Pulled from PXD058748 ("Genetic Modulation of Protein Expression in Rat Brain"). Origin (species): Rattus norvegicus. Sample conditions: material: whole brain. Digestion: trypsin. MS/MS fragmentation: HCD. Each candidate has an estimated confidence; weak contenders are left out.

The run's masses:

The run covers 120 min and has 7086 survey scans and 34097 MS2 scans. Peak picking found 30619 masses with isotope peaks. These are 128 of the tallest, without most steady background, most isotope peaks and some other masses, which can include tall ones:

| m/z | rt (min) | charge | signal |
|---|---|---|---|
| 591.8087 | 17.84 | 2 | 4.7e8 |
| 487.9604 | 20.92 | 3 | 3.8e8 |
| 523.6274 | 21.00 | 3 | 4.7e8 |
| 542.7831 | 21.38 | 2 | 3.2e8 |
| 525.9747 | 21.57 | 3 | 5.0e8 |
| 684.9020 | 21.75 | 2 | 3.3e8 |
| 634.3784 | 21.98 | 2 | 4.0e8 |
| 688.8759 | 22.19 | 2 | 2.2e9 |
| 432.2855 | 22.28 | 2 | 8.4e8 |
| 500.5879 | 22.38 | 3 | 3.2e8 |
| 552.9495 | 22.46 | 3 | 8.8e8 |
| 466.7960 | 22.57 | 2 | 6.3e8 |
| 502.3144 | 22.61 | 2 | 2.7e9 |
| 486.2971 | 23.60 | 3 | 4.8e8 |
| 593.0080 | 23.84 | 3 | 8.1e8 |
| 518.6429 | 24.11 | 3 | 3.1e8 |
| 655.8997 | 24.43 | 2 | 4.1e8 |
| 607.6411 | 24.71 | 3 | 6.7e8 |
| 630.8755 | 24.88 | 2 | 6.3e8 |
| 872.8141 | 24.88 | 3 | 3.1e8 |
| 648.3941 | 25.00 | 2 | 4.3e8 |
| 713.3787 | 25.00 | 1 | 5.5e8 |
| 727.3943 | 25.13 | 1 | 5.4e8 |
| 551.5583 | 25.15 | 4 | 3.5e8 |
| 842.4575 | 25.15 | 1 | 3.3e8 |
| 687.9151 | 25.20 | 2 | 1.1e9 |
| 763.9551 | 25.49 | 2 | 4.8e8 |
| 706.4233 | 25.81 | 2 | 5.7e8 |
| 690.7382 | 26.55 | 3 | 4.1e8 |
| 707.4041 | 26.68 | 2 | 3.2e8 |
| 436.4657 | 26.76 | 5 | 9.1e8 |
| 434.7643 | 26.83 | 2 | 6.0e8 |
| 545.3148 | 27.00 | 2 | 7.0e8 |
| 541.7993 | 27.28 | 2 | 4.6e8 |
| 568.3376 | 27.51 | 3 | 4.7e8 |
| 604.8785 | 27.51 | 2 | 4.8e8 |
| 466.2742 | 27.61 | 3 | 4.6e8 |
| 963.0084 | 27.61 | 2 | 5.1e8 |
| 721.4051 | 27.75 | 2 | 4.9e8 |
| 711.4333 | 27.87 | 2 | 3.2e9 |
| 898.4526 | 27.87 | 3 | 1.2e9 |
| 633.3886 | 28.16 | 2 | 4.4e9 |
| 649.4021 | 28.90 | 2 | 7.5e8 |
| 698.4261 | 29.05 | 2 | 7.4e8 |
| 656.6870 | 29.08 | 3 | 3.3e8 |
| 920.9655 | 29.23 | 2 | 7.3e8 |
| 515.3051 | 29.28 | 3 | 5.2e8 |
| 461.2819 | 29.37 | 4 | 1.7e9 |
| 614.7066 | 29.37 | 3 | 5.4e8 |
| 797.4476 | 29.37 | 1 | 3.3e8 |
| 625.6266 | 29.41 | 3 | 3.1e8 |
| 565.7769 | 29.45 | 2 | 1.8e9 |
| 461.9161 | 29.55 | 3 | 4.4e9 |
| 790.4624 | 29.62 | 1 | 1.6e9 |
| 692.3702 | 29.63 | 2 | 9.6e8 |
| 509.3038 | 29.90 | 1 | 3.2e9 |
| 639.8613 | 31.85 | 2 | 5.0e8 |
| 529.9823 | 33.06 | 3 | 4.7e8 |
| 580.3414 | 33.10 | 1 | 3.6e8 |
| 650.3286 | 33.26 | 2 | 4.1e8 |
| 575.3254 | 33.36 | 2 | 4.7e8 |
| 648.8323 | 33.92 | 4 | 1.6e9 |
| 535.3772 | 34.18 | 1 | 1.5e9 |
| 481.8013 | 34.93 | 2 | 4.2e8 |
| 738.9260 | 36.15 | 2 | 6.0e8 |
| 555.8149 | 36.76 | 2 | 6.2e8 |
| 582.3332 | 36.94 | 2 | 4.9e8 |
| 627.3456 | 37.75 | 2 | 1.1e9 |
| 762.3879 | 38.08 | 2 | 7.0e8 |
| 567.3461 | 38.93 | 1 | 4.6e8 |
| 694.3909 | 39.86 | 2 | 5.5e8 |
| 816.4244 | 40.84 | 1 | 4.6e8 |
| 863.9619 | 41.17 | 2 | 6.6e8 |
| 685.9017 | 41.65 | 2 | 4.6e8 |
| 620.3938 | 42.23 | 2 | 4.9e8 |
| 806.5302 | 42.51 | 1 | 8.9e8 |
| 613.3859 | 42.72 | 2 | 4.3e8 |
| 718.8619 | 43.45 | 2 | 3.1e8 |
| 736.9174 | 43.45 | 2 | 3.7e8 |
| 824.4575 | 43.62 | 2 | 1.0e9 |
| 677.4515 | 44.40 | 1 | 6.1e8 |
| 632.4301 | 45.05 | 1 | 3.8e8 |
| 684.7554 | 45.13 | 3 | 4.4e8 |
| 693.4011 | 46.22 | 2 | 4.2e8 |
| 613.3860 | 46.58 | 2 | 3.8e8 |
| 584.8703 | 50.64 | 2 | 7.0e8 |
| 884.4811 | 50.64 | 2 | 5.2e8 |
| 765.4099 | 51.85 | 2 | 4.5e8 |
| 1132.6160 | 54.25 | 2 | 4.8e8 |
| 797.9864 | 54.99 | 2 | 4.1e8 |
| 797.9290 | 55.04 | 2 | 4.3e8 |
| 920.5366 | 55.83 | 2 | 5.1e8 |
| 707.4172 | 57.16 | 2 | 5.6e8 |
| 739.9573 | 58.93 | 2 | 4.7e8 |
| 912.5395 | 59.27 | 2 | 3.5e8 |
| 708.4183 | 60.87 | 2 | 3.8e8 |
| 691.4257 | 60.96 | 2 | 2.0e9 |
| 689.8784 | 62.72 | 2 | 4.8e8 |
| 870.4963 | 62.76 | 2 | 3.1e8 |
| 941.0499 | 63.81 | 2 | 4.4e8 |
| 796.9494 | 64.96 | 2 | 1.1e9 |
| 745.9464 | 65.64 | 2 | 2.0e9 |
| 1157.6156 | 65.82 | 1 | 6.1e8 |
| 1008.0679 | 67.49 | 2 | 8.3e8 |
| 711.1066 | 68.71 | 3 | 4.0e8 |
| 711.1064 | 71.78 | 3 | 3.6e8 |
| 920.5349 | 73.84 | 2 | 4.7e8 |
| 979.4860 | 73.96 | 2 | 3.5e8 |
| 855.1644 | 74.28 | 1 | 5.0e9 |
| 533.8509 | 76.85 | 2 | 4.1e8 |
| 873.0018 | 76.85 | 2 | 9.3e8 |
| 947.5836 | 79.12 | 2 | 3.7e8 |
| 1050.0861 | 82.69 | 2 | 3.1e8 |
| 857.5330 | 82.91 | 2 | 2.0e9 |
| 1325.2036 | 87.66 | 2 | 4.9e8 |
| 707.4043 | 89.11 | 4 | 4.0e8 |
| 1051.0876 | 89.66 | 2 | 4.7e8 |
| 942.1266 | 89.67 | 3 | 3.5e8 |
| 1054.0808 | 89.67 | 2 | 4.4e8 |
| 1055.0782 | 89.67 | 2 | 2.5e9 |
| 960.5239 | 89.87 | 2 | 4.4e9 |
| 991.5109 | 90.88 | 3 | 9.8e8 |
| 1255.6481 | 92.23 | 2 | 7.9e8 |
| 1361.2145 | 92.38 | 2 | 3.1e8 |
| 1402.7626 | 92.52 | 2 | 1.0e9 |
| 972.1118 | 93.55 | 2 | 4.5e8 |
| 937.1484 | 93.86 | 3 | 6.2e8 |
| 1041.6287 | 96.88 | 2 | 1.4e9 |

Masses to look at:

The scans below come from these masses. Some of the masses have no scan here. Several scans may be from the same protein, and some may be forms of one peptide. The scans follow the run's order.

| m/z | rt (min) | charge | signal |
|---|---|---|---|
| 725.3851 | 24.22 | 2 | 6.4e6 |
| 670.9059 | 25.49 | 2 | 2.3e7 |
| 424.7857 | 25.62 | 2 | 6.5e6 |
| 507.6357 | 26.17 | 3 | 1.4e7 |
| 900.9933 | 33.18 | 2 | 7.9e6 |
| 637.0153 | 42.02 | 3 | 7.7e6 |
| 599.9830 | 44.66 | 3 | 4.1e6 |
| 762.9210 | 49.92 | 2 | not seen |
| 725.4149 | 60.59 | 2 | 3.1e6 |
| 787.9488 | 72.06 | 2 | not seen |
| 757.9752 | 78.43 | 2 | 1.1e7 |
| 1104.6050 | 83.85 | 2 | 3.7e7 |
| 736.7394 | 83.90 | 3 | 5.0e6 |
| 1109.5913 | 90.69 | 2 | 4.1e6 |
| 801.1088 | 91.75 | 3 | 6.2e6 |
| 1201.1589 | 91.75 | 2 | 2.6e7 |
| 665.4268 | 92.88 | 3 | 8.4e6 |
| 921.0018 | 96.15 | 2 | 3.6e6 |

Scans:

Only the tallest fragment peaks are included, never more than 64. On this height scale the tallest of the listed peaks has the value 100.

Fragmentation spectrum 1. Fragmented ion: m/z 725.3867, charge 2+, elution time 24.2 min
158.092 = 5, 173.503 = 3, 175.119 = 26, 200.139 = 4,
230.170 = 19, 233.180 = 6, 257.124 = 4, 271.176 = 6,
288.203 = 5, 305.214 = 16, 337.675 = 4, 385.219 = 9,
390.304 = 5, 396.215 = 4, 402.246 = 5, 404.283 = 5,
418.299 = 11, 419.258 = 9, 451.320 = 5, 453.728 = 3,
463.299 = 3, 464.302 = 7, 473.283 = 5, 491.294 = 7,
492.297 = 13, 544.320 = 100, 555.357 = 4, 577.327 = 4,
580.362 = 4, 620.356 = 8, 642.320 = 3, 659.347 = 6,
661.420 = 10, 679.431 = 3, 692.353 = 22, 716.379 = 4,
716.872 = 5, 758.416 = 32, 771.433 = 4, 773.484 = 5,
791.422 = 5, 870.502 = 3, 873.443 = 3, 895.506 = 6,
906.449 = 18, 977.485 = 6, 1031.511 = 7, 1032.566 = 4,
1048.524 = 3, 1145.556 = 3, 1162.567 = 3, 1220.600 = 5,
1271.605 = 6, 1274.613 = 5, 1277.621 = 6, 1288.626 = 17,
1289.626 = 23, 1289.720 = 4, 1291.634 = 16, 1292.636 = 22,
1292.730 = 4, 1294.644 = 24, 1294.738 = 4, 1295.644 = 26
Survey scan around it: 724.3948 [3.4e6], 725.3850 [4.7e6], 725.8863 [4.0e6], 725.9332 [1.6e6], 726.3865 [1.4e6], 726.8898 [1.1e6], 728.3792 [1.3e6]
Call: [+304.2071]-NGTDVDAANLR
Confidence in the match: secure
Alternatives: n/a
Protein: Caspase-3 (Casp3, P55213)
Assigned peaks:
* 158.092 = y1-17
* 175.119 = y1
* 257.124 = AAN internal
* 271.176 = y2-17
* 288.203 = y2
* 305.214 = intact tag
* 385.219 = y3-17
* 402.246 = y3
* 419.258 = b1
* 473.283 = y4
* 544.320 = y5
* 577.327 = b3
* 642.320 = y6-17
* 659.347 = y6
* 692.353 = b4
* 716.379 = prec-18(2+)
* 716.872 = prec-17(2+)
* 758.416 = y7
* 791.422 = b5
* 873.443 = y8
* 906.449 = b6
* 977.485 = b7
* 1031.511 = y10
* 1048.524 = b8
* 1162.567 = b9

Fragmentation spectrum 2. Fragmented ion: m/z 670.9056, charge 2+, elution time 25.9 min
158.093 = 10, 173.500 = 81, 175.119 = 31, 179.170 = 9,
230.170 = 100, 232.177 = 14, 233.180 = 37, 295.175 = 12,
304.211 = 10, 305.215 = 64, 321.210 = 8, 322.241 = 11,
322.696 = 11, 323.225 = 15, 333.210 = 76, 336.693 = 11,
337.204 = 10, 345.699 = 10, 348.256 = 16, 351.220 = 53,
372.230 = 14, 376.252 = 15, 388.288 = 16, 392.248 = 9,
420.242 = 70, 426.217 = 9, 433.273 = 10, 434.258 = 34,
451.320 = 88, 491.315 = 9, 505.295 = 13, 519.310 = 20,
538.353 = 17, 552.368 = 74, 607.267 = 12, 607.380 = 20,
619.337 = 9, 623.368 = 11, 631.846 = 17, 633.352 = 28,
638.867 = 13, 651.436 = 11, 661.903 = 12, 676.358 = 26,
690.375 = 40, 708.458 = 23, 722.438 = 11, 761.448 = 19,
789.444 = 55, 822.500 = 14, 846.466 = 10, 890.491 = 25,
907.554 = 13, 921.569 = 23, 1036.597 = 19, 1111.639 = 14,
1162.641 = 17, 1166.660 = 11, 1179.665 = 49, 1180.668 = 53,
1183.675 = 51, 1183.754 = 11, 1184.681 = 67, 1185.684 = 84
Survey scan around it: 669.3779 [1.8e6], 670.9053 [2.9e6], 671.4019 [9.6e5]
Call: [+304.2071]-DVNGVTK[+304.2071]
Confidence in the match: probable
Alternatives: n/a
Protein: F-box/LRR-repeat protein 20 (Fbxl20, Q9QZH7)
Assigned peaks:
* 305.215 = intact tag
* 392.248 = a1
* 420.242 = b1
* 451.320 = y1
* 491.315 = a2
* 519.310 = b2
* 552.368 = y2
* 633.352 = b3
* 651.436 = y3
* 661.903 = prec-18(2+)
* 690.375 = b4
* 708.458 = y4
* 761.448 = a5
* 789.444 = b5
* 822.500 = y5
* 890.491 = b6
* 921.569 = y6

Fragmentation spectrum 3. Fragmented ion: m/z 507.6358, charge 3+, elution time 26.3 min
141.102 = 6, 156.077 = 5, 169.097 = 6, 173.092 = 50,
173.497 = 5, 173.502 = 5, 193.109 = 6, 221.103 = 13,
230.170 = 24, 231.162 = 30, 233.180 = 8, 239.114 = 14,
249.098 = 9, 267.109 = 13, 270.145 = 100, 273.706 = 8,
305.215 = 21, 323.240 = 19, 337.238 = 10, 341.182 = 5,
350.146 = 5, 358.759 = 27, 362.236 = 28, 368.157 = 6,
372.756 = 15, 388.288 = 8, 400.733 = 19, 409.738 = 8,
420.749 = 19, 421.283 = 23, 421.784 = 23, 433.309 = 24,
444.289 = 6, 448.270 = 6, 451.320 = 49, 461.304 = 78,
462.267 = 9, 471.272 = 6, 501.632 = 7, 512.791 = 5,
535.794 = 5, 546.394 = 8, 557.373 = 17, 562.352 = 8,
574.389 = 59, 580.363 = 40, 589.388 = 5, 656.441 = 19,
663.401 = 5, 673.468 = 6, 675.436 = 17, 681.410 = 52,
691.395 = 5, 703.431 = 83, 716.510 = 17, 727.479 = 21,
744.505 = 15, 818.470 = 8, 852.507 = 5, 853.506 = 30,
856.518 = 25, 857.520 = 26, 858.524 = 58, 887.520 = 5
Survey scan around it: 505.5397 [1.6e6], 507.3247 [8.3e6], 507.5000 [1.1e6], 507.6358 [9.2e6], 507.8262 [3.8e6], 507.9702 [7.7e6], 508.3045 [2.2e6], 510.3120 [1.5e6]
Call: [+304.2071]-GVLEHTEK[+304.2071]
Confidence in the match: secure
Alternatives: n/a
Protein: Synaptosomal-associated protein 29 (Snap29, F7FPA1)
Assigned peaks:
* 221.103 = HT-18 internal
* 239.114 = HT internal
* 249.098 = EH-18 internal
* 267.109 = EH internal
* 305.215 = intact tag
* 350.146 = EHT-18 internal
* 362.236 = b1
* 368.157 = EHT internal
* 400.733 = y4-18(2+)
* 409.738 = y4(2+)
* 420.749 = b5(2+)
* 433.309 = a2
* 451.320 = y1
* 461.304 = b2
* 462.267 = b6-18(2+)
* 471.272 = b6(2+)
* 501.632 = prec-18(3+)
* 535.794 = b7(2+)
* 546.394 = a3
* 562.352 = y2-18
* 574.389 = b3
* 580.363 = y2
* 663.401 = y3-18
* 675.436 = a4
* 681.410 = y3
* 703.431 = b4
* 818.470 = y4

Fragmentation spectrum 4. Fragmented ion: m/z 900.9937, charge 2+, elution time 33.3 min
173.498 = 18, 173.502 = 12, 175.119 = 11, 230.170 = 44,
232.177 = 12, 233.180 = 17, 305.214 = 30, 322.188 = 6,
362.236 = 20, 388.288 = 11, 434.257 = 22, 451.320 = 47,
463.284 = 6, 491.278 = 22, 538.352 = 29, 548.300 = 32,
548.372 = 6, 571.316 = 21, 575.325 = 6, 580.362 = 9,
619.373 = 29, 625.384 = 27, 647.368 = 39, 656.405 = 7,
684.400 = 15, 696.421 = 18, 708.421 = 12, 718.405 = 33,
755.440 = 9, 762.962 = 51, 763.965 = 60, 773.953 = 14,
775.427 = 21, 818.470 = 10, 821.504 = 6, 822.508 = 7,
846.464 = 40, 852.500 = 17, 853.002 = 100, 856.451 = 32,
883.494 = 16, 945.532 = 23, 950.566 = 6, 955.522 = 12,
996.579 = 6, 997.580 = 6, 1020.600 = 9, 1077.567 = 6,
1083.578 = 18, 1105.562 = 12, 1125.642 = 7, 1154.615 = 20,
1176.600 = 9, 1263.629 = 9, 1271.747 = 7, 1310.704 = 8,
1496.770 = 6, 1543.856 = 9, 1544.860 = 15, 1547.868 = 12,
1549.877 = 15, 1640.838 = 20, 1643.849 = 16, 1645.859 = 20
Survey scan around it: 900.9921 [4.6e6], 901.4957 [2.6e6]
Call: [+304.2071]-GEGVAGAVC[+57.0215]ASSK[+304.2071]
Confidence in the match: secure
Alternatives: n/a
Protein: Non-lysosomal glucosylceramidase (Gba2, Q5M868)
Assigned peaks:
* 305.214 = intact tag
* 362.236 = b1
* 451.320 = y1
* 463.284 = a2
* 491.278 = b2
* 538.352 = y2
* 548.300 = b3
* 619.373 = a4
* 625.384 = y3
* 647.368 = b4
* 696.421 = y4
* 718.405 = b5
* 775.427 = b6
* 818.470 = a7
* 846.464 = b7
* 856.451 = y5
* 945.532 = b8
* 955.522 = y6
* 1077.567 = a9
* 1083.578 = y8
* 1105.562 = b9
* 1154.615 = y9
* 1176.600 = b10
* 1263.629 = b11
* 1310.704 = y11

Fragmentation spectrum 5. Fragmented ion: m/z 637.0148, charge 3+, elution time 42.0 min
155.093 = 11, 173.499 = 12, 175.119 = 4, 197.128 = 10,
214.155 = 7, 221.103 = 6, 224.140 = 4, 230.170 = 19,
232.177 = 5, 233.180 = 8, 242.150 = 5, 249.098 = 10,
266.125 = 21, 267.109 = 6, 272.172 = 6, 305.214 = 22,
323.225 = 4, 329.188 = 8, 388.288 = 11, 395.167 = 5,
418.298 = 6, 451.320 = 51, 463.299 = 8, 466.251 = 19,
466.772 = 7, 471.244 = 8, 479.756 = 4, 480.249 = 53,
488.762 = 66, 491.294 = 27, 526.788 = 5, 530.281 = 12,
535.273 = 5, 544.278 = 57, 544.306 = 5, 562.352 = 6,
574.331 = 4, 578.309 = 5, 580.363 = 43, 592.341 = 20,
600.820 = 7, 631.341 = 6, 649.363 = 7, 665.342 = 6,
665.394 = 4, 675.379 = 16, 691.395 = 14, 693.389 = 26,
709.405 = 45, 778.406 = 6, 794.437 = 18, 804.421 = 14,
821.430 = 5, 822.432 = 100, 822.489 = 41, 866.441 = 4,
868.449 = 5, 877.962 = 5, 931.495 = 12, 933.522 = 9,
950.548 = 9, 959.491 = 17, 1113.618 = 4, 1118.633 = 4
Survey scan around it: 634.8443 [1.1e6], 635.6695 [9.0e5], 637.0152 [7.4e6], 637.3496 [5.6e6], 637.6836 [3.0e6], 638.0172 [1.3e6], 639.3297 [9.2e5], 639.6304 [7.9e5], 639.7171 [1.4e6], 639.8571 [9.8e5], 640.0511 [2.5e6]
Call: [+304.2071]-WTTEHQLEEK[+304.2071]
Confidence in the match: secure
Alternatives: n/a
Protein: Coronin (Coro2a, A0A0G2QC56)
Assigned peaks:
* 214.155 = QL-28 internal
* 242.150 = QL internal
* 249.098 = EH-18 internal
* 266.125 = HQ internal
* 267.109 = EH internal
* 305.214 = intact tag
* 395.167 = EHQ internal
* 451.320 = y1
* 463.299 = a1
* 466.772 = y5-18(2+)
* 471.244 = b5-18(2+)
* 480.249 = b5(2+)
* 491.294 = b1
* 535.273 = b6-18(2+)
* 544.278 = b6(2+)
* 544.306 = y6(2+)
* 562.352 = y2-18
* 574.331 = b2-18
* 580.363 = y2
* 592.341 = b2
* 600.820 = b7(2+)
* 631.341 = prec-17(3+)
* 665.342 = b8(2+)
* 665.394 = a3
* 675.379 = b3-18
* 691.395 = y3-18
* 693.389 = b3
* 709.405 = y3
* 794.437 = a4
* 804.421 = b4-18
* 822.432 = b4
* 822.489 = y4
* 931.495 = a5
* 933.522 = y5-17
* 950.548 = y5
* 959.491 = b5

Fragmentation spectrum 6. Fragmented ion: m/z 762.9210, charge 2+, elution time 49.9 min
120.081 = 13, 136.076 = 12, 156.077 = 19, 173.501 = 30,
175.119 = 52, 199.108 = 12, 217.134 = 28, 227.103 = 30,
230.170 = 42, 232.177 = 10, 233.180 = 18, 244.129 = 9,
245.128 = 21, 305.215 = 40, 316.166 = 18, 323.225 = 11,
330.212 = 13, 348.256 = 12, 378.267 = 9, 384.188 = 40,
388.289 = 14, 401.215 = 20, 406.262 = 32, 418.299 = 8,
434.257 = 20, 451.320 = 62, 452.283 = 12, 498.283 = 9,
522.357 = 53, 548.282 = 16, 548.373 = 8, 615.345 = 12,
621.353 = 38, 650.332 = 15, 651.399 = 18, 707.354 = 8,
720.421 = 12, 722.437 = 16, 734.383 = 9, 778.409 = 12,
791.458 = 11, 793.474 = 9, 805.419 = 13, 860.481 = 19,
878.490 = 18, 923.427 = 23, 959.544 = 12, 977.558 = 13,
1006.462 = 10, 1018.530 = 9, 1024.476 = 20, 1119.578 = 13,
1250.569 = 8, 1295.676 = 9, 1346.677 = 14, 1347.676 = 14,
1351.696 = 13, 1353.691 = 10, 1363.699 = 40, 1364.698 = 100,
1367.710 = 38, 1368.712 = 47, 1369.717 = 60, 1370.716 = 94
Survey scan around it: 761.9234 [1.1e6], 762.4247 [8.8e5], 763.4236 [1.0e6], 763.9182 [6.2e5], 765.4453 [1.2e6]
Call: [+304.2071]-TTNVASVFPER
Confidence in the match: secure
Alternatives: n/a
Protein: Glycerophosphodiester phosphodiesterase domain containing 2 (Gdpd2, A0ABK0LW95)
Assigned peaks:
* 120.081 = F immonium
* 175.119 = y1
* 305.215 = intact tag
* 378.267 = a1
* 384.188 = y3-17
* 401.215 = y3
* 406.262 = b1
* 548.282 = y4
* 621.353 = b3
* 720.421 = b4
* 734.383 = y6
* 791.458 = b5
* 805.419 = y7
* 860.481 = b6-18
* 878.490 = b6
* 959.544 = b7-18
* 977.558 = b7
* 1018.530 = y9
* 1119.578 = y10

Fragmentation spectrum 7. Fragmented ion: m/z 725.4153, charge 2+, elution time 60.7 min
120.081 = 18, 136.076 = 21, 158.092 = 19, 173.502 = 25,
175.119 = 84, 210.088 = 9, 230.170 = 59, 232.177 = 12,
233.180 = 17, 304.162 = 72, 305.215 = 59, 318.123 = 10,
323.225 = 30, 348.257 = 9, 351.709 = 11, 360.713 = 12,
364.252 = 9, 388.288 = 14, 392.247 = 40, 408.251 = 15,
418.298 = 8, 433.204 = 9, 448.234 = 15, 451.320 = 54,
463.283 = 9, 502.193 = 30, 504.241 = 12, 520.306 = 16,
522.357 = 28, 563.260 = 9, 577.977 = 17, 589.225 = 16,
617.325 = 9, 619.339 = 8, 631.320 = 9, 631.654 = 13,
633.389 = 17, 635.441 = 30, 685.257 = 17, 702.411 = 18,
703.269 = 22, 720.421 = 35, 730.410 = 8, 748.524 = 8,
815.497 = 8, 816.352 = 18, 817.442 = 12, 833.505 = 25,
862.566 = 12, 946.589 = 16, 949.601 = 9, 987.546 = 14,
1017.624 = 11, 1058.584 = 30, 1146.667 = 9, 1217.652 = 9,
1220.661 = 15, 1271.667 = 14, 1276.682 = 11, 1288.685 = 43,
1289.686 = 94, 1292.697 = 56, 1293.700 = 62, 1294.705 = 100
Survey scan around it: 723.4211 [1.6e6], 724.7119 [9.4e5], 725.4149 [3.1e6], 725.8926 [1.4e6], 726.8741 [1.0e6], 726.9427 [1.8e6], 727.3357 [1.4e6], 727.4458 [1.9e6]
Call: [+304.2071]-SAGLSLLAEER
Confidence in the match: secure
Alternatives: n/a
Protein: N-terminal Xaa-Pro-Lys N-methyltransferase 1 (Ntmt1, Q5BJX0)
Assigned peaks:
* 158.092 = y1-17
* 175.119 = y1
* 304.162 = y2
* 305.215 = intact tag
* 364.252 = a1
* 392.247 = b1
* 433.204 = y3
* 463.283 = b2
* 504.241 = y4
* 520.306 = b3
* 617.325 = y5
* 633.389 = b4
* 702.411 = b5-18
* 720.421 = b5
* 730.410 = y6
* 815.497 = b6-18
* 817.442 = y7
* 833.505 = b6
* 946.589 = b7
* 987.546 = y9
* 1017.624 = b8
* 1058.584 = y10
* 1146.667 = b9

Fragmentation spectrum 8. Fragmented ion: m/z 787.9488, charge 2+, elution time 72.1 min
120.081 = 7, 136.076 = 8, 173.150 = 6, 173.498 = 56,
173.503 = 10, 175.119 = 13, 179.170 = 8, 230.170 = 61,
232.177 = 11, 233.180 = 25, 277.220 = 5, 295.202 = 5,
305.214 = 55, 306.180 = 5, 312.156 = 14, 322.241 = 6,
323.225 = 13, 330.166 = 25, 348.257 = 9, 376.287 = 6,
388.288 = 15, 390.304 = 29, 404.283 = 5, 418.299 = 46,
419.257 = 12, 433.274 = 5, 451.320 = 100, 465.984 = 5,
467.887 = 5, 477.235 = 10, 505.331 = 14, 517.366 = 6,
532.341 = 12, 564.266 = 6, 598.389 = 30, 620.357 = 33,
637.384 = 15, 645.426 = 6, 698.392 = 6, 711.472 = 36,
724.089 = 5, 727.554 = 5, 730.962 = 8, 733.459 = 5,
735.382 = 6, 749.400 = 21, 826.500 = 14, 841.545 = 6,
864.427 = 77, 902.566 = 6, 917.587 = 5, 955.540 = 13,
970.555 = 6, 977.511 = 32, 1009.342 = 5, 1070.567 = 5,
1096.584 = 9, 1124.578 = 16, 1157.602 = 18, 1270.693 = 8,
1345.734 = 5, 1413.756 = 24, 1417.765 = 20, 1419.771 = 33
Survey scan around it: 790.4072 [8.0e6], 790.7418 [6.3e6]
Call: [+304.2071]-LSDEDLFK[+304.2071]
Confidence in the match: secure
Alternatives: n/a
Protein: a variant or close relative of Dedicator of cytokinesis 7 (Dock7, A0A8I6ACL2)
Assigned peaks:
* 120.081 = F immonium
* 305.214 = intact tag
* 390.304 = a1
* 418.299 = b1
* 451.320 = y1
* 505.331 = b2
* 598.389 = y2
* 620.357 = b3
* 711.472 = y3
* 749.400 = b4
* 826.500 = y4
* 864.427 = b5
* 955.540 = y5
* 977.511 = b6
* 1070.567 = y6
* 1096.584 = a7
* 1124.578 = b7
* 1157.602 = y7

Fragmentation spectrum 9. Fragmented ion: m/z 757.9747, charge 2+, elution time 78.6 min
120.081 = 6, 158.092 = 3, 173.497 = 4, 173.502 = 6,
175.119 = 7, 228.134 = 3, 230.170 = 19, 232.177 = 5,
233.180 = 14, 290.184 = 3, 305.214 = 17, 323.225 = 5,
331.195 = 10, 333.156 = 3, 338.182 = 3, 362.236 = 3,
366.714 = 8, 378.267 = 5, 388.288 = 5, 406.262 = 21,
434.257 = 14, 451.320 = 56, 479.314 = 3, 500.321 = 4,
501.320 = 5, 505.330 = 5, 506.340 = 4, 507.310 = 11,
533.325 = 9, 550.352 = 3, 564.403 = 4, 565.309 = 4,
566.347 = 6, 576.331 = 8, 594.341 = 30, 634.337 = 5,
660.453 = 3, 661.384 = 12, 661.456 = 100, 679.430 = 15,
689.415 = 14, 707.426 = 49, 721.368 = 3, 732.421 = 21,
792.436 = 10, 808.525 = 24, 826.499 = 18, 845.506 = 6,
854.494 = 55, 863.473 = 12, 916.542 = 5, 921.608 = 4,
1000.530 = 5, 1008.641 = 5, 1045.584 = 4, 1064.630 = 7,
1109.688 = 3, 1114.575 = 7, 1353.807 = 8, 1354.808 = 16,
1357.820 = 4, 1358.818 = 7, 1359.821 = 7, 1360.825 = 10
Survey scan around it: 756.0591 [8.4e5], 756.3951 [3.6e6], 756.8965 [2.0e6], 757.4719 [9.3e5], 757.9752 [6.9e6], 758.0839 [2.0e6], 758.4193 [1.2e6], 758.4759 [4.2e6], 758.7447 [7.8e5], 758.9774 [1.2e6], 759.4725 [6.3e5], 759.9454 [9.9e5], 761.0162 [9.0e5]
Call: [+304.2071]-TTSLFPIK[+304.2071]
Confidence in the match: secure
Alternatives: n/a
Protein: Sorting nexin-1 (Snx1, Q99N27)
Assigned peaks:
* 120.081 = F immonium
* 305.214 = intact tag
* 378.267 = a1
* 406.262 = b1
* 451.320 = y1
* 479.314 = a2
* 507.310 = b2
* 564.403 = y2
* 566.347 = a3
* 576.331 = b3-18
* 594.341 = b3
* 661.456 = y3
* 679.430 = a4
* 689.415 = b4-18
* 707.426 = b4
* 808.525 = y4
* 826.499 = a5
* 854.494 = b5
* 921.608 = y5
* 1008.641 = y6
* 1064.630 = b7
* 1109.688 = y7

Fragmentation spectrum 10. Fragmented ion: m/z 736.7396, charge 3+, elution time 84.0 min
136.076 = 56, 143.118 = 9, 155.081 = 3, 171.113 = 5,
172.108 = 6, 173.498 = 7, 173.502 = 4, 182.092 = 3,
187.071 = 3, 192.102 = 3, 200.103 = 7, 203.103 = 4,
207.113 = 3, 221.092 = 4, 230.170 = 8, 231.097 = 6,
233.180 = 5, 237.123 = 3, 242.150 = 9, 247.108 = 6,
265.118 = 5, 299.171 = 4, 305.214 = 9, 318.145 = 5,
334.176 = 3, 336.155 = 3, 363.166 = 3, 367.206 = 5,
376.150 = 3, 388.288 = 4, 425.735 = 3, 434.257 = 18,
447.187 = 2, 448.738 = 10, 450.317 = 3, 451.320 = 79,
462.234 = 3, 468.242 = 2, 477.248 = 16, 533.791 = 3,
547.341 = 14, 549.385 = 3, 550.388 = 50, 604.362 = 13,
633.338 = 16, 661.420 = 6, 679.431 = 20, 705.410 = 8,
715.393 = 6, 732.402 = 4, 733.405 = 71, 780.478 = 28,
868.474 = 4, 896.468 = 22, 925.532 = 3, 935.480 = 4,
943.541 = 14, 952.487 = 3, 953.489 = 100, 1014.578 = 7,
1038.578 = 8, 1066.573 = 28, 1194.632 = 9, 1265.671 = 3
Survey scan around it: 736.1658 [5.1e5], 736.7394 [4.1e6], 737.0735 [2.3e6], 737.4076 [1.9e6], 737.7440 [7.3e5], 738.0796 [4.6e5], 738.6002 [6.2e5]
Call: [+304.2071]-ELGEYGLQAYTEVK[+304.2071]
Confidence in the match: secure
Alternatives: n/a
Protein: Aldehyde dehydrogenase, mitochondrial (Aldh2, P11884)
Assigned peaks:
* 136.076 = Y immonium
* 143.118 = LG-28 internal
* 171.113 = LG internal
* 172.108 = QA-28 internal
* 187.071 = GE internal
* 200.103 = QA internal
* 203.103 = TE-28 internal
* 221.092 = YG internal
* 231.097 = TE internal
* 237.123 = YT-28 internal
* 242.150 = LQ internal
* 247.108 = YT-18 internal
* 265.118 = YT internal
* 299.171 = GLQ internal
* 305.214 = intact tag
* 318.145 = AYT-18 internal
* 334.176 = YGL internal
* 336.155 = AYT internal
* 363.166 = QAY internal
* 434.257 = b1
* 451.320 = y1
* 462.234 = YGLQ internal
* 547.341 = b2
* 550.388 = y2
* 604.362 = b3
* 661.420 = y3-18
* 679.431 = y3
* 705.410 = a4
* 715.393 = b4-18
* 733.405 = b4
* 780.478 = y4
* 868.474 = a5
* 896.468 = b5
* 925.532 = y5-18
* 935.480 = b6-18
* 943.541 = y5
* 953.489 = b6
* 1014.578 = y6
* 1038.578 = a7
* 1066.573 = b7
* 1194.632 = b8
* 1265.671 = b9

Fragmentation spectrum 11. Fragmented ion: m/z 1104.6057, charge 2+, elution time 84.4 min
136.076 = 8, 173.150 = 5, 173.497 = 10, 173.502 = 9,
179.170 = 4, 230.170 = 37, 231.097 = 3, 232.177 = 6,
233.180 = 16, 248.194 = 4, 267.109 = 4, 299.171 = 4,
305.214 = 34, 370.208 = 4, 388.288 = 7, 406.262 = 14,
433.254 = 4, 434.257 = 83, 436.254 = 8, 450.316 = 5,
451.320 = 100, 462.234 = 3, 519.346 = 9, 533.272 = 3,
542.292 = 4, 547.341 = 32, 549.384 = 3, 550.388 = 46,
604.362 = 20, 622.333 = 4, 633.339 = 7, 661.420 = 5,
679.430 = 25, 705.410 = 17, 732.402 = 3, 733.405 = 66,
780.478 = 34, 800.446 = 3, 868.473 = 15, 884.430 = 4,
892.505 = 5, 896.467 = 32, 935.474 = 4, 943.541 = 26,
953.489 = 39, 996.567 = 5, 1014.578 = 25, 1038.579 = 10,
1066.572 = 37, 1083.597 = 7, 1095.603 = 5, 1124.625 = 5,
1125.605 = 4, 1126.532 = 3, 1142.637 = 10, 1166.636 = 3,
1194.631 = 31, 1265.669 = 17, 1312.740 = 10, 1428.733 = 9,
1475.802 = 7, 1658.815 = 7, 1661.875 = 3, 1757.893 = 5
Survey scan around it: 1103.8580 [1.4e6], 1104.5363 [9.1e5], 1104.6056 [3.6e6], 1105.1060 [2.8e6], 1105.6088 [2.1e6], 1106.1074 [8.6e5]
The same neutral mass as scan 10, at another charge and at about the same time. The peaks in common include that scan's b8, b9, y1, y2, y3, y4, y5 and y6.
Call: [+304.2071]-ELGEYGLQAYTEVK[+304.2071]
Confidence in the match: secure
Alternatives: n/a
Protein: Aldehyde dehydrogenase, mitochondrial (Aldh2, P11884)
Assigned peaks:
* 136.076 = Y immonium
* 231.097 = TE internal
* 299.171 = GLQ internal
* 305.214 = intact tag
* 370.208 = GLQA internal
* 406.262 = a1
* 434.257 = b1
* 451.320 = y1
* 462.234 = YGLQ internal
* 519.346 = a2
* 547.341 = b2
* 550.388 = y2
* 604.362 = b3
* 661.420 = y3-18
* 679.430 = y3
* 705.410 = a4
* 733.405 = b4
* 780.478 = y4
* 868.473 = a5
* 896.467 = b5
* 935.474 = b6-18
* 943.541 = y5
* 953.489 = b6
* 996.567 = y6-18
* 1014.578 = y6
* 1038.579 = a7
* 1066.572 = b7
* 1095.603 = prec-18(2+)
* 1124.625 = y7-18
* 1125.605 = y7-17
* 1142.637 = y7
* 1166.636 = a8
* 1194.631 = b8
* 1265.669 = b9
* 1312.740 = y9
* 1428.733 = b10
* 1475.802 = y10
* 1658.815 = b12
* 1661.875 = y12
* 1757.893 = b13

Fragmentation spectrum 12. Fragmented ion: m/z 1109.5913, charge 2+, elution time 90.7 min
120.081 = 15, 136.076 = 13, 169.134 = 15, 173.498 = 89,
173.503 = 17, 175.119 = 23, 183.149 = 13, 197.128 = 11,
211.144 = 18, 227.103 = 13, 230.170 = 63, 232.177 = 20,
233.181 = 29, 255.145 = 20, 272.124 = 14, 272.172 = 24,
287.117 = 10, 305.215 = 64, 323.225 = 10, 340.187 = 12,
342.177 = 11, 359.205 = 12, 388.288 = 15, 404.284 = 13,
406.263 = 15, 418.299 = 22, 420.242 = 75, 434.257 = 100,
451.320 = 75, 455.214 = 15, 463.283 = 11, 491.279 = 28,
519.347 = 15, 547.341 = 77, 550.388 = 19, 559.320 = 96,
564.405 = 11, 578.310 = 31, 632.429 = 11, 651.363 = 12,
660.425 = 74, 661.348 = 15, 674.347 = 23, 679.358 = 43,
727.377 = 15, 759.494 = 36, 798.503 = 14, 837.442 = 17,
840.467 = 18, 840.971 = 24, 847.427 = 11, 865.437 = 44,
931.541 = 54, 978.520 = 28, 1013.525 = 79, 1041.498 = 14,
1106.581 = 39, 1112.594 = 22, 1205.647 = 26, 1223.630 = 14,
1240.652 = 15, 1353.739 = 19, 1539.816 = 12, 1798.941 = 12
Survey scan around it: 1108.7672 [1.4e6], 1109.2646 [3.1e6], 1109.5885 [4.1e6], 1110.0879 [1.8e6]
Call: [+304.2071]-DASTWIQVPLEDTVSPR
Confidence in the match: secure
Alternatives: n/a
Protein: Interleukin-6 receptor subunit beta (Il6st, P40190)
Assigned peaks:
* 169.134 = VP-28 internal
* 175.119 = y1
* 183.149 = PL-28 internal
* 197.128 = VP internal
* 211.144 = PL internal
* 255.145 = y2-17
* 272.172 = y2
* 305.215 = intact tag
* 340.187 = PLE internal
* 342.177 = y3-17
* 359.205 = y3
* 420.242 = b1
* 455.214 = PLED internal
* 463.283 = a2
* 491.279 = b2
* 559.320 = y5
* 578.310 = b3
* 651.363 = a4
* 661.348 = b4-18
* 674.347 = y6
* 679.358 = b4
* 837.442 = a5
* 847.427 = b5-18
* 865.437 = b5
* 978.520 = b6
* 1013.525 = y9
* 1106.581 = b7
* 1112.594 = y10
* 1205.647 = b8
* 1223.630 = y11-17
* 1240.652 = y11
* 1353.739 = y12
* 1539.816 = y13
* 1798.941 = y16

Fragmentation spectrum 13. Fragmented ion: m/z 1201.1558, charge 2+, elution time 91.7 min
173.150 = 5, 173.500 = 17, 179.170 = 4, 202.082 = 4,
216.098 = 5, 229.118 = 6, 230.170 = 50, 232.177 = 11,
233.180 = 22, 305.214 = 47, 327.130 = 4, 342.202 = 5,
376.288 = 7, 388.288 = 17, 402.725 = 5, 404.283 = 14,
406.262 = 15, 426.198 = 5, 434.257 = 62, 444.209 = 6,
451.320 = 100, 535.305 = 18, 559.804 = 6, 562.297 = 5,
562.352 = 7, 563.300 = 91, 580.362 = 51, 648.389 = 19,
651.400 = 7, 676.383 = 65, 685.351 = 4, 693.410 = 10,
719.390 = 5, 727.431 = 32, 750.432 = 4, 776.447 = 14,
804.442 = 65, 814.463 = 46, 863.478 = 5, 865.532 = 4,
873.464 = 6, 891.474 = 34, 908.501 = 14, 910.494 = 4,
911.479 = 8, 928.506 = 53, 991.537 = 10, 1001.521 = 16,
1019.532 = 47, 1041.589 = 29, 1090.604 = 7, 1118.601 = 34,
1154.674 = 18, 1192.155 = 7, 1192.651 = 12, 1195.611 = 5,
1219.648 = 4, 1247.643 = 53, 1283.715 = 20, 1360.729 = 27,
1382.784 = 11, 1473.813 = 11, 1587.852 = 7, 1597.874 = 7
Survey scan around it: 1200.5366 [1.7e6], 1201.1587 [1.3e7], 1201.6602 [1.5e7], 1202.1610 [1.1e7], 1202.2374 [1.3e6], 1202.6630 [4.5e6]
Call: [+304.2071]-EELQSQVELLNSFEK[+304.2071]
Confidence in the match: secure
Alternatives: n/a
Protein: Tripeptidyl-peptidase 2 (Tpp2, Q64560)
Assigned peaks:
* 202.082 = NS internal
* 216.098 = QS internal
* 229.118 = VE internal
* 305.214 = intact tag
* 342.202 = VEL internal
* 406.262 = a1
* 434.257 = b1
* 444.209 = SQVE internal
* 451.320 = y1
* 535.305 = a2
* 562.352 = y2-18
* 563.300 = b2
* 580.362 = y2
* 648.389 = a3
* 676.383 = b3
* 727.431 = y3
* 776.447 = a4
* 804.442 = b4
* 814.463 = y4
* 863.478 = y12(2+)
* 873.464 = b5-18
* 891.474 = b5
* 910.494 = y5-18
* 911.479 = y5-17
* 928.506 = y5
* 991.537 = a6
* 1001.521 = b6-18
* 1019.532 = b6
* 1041.589 = y6
* 1090.604 = a7
* 1118.601 = b7
* 1154.674 = y7
* 1192.155 = prec-18(2+)
* 1192.651 = prec-17(2+)
* 1219.648 = a8
* 1247.643 = b8
* 1283.715 = y8
* 1360.729 = b9
* 1382.784 = y9
* 1473.813 = b10
* 1587.852 = b11
* 1597.874 = y11

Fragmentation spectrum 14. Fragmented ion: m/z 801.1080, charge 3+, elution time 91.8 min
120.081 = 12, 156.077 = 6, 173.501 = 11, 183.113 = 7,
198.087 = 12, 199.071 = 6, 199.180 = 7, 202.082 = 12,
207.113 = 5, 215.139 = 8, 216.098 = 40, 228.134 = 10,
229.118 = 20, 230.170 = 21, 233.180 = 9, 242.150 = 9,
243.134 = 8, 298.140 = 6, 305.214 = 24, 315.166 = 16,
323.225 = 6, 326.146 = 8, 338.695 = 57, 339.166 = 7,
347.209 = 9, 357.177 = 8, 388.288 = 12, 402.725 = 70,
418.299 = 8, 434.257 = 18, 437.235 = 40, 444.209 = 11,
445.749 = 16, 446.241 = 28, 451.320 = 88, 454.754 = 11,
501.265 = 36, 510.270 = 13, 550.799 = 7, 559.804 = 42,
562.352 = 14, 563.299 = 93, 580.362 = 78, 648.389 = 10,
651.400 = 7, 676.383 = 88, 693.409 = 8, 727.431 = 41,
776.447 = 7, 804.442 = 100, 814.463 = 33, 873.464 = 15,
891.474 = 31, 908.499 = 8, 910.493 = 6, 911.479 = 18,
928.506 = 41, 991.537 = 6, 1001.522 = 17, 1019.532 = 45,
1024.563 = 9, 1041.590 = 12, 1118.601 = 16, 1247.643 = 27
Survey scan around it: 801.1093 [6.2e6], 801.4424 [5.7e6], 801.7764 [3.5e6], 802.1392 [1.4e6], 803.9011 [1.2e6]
Same neutral mass as scan 13, in a different charge state and at about the same time. Shared peaks include that scan's b7, b8, y1, y2, y3, y4, y5 and y6.
Call: [+304.2071]-EELQSQVELLNSFEK[+304.2071]
Confidence in the match: secure
Alternatives: n/a
Protein: Tripeptidyl-peptidase 2 (Tpp2, Q64560)
Assigned peaks:
* 120.081 = F immonium
* 198.087 = QS-18 internal
* 202.082 = NS internal
* 215.139 = EL-28 internal
* 216.098 = QS internal
* 228.134 = QV internal
* 229.118 = VE internal
* 242.150 = LQ internal
* 243.134 = EL internal
* 305.214 = intact tag
* 315.166 = SQV internal
* 339.166 = QVE-18 internal
* 357.177 = QVE internal
* 434.257 = b1
* 444.209 = SQVE internal
* 451.320 = y1
* 562.352 = y2-18
* 563.299 = b2
* 580.362 = y2
* 648.389 = a3
* 676.383 = b3
* 727.431 = y3
* 776.447 = a4
* 804.442 = b4
* 814.463 = y4
* 873.464 = b5-18
* 891.474 = b5
* 910.493 = y5-18
* 911.479 = y5-17
* 928.506 = y5
* 991.537 = a6
* 1001.522 = b6-18
* 1019.532 = b6
* 1024.563 = y6-17
* 1041.590 = y6
* 1118.601 = b7
* 1247.643 = b8

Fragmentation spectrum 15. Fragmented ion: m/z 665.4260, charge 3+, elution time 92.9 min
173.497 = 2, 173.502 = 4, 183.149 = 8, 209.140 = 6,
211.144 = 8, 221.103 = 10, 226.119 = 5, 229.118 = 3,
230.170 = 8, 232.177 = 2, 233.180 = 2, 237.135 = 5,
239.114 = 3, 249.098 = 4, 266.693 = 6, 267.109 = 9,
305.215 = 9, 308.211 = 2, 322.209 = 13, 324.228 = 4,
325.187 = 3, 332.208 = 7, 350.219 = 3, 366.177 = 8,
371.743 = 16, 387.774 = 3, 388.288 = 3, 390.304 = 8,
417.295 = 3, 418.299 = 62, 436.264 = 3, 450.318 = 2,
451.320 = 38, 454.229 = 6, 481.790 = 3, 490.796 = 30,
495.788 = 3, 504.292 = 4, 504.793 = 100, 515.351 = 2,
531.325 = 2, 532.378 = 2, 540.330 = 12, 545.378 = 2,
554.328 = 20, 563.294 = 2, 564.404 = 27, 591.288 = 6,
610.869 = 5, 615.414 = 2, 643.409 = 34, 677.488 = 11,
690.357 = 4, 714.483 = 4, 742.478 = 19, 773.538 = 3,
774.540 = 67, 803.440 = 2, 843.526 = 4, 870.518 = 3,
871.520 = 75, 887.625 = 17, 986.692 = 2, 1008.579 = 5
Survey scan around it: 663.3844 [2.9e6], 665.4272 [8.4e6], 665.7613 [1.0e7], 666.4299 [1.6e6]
Call: [+304.2071]-LPQVEHVLPLLK[+304.2071]
Confidence in the match: secure
Alternatives: n/a
Protein: Exosome RNA helicase MTR4 (Mtrex, A0A8I5ZXU0)
Assigned peaks:
* 183.149 = LP-28 internal
* 209.140 = HV-28 internal
* 211.144 = LP internal
* 226.119 = PQ internal
* 229.118 = VE internal
* 237.135 = HV internal
* 239.114 = EH-28 internal
* 249.098 = EH-18 internal
* 267.109 = EH internal
* 305.215 = intact tag
* 324.228 = LPL internal
* 325.187 = PQV internal
* 350.219 = HVL internal
* 366.177 = VEH internal
* 387.774 = y4(2+)
* 390.304 = a1
* 418.299 = b1
* 451.320 = y1
* 454.229 = PQVE internal
* 495.788 = b6-18(2+)
* 504.793 = b6(2+)
* 515.351 = b2
* 554.328 = b7(2+)
* 564.404 = y2
* 591.288 = PQVEH internal
* 610.869 = b8(2+)
* 615.414 = a3
* 643.409 = b3
* 677.488 = y3
* 690.357 = PQVEHV internal
* 714.483 = a4
* 742.478 = b4
* 774.540 = y4
* 843.526 = a5
* 871.520 = b5
* 887.625 = y5
* 986.692 = y6
* 1008.579 = b6

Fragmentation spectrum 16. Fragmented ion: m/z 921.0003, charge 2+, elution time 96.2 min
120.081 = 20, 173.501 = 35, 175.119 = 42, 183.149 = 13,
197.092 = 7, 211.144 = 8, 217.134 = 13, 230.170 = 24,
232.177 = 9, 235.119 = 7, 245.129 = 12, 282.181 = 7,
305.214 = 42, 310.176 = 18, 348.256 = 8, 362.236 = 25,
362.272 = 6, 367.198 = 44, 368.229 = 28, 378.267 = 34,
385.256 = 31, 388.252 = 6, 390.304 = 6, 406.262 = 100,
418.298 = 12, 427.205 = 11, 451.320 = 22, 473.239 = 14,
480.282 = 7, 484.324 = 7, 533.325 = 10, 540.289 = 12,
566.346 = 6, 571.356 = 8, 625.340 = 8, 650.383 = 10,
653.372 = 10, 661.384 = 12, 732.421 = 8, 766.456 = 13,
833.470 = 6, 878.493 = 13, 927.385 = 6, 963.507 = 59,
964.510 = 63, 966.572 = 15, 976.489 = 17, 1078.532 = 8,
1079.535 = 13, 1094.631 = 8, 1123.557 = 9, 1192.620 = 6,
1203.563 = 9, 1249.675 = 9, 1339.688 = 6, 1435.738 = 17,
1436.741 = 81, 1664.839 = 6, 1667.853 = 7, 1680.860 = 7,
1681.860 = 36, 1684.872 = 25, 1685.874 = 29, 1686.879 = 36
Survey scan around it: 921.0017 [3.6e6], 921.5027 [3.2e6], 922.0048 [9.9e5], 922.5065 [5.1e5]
Call: [+304.2071]-TPFIDMFNSVPLR
Confidence in the match: secure
Alternatives: n/a
Protein: Non-lysosomal glucosylceramidase (Gba2, Q5M868)
Assigned peaks:
* 120.081 = F immonium
* 175.119 = y1
* 305.214 = intact tag
* 368.229 = y3-17
* 378.267 = a1
* 385.256 = y3
* 406.262 = b1
* 473.239 = PFID internal
* 484.324 = y4
* 571.356 = y5
* 650.383 = b3
* 878.493 = b5
* 963.507 = y8
* 964.510 = y8 13C
* 1078.532 = y9
* 1435.738 = y12

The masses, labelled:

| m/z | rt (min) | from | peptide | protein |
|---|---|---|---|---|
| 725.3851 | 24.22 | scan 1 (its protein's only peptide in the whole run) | [+304.2071]-NGTDVDAANLR | Casp3 (rests on one peptide) |
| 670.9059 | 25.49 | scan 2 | [+304.2071]-DVNGVTK[+304.2071] | Fbxl20 |
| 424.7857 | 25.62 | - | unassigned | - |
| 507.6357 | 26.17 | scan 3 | [+304.2071]-GVLEHTEK[+304.2071] | Snap29 |
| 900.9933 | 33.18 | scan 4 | [+304.2071]-GEGVAGAVC[+57.0215]ASSK[+304.2071] | Gba2 |
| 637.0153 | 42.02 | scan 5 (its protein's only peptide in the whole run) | [+304.2071]-WTTEHQLEEK[+304.2071] | Coro2a (rests on one peptide) |
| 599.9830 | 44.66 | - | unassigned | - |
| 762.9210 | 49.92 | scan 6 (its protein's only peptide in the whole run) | [+304.2071]-TTNVASVFPER | Gdpd2 (rests on one peptide) |
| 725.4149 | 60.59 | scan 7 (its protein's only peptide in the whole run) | [+304.2071]-SAGLSLLAEER | Ntmt1 (rests on one peptide) |
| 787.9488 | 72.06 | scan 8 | [+304.2071]-LSDEDLFK[+304.2071] | a variant or close relative of Dock7 |
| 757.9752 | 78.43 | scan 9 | [+304.2071]-TTSLFPIK[+304.2071] | Snx1 |
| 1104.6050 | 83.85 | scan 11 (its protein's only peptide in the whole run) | [+304.2071]-ELGEYGLQAYTEVK[+304.2071] | Aldh2 (rests on one peptide) |
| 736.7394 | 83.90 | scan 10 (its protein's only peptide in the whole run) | [+304.2071]-ELGEYGLQAYTEVK[+304.2071] | Aldh2 (rests on one peptide) |
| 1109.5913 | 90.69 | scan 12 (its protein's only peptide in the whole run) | [+304.2071]-DASTWIQVPLEDTVSPR | Il6st (rests on one peptide) |
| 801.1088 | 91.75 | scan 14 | [+304.2071]-EELQSQVELLNSFEK[+304.2071] | Tpp2 |
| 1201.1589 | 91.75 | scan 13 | [+304.2071]-EELQSQVELLNSFEK[+304.2071] | Tpp2 |
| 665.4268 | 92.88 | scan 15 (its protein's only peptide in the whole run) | [+304.2071]-LPQVEHVLPLLK[+304.2071] | Mtrex (rests on one peptide) |
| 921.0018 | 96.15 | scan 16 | [+304.2071]-TPFIDMFNSVPLR | Gba2 |

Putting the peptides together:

- Scans 4 and 16: 2 peptides of Non-lysosomal glucosylceramidase (Gba2, Q5M868). These scans cover residues 126-138 and 376-388 of its 912 residues.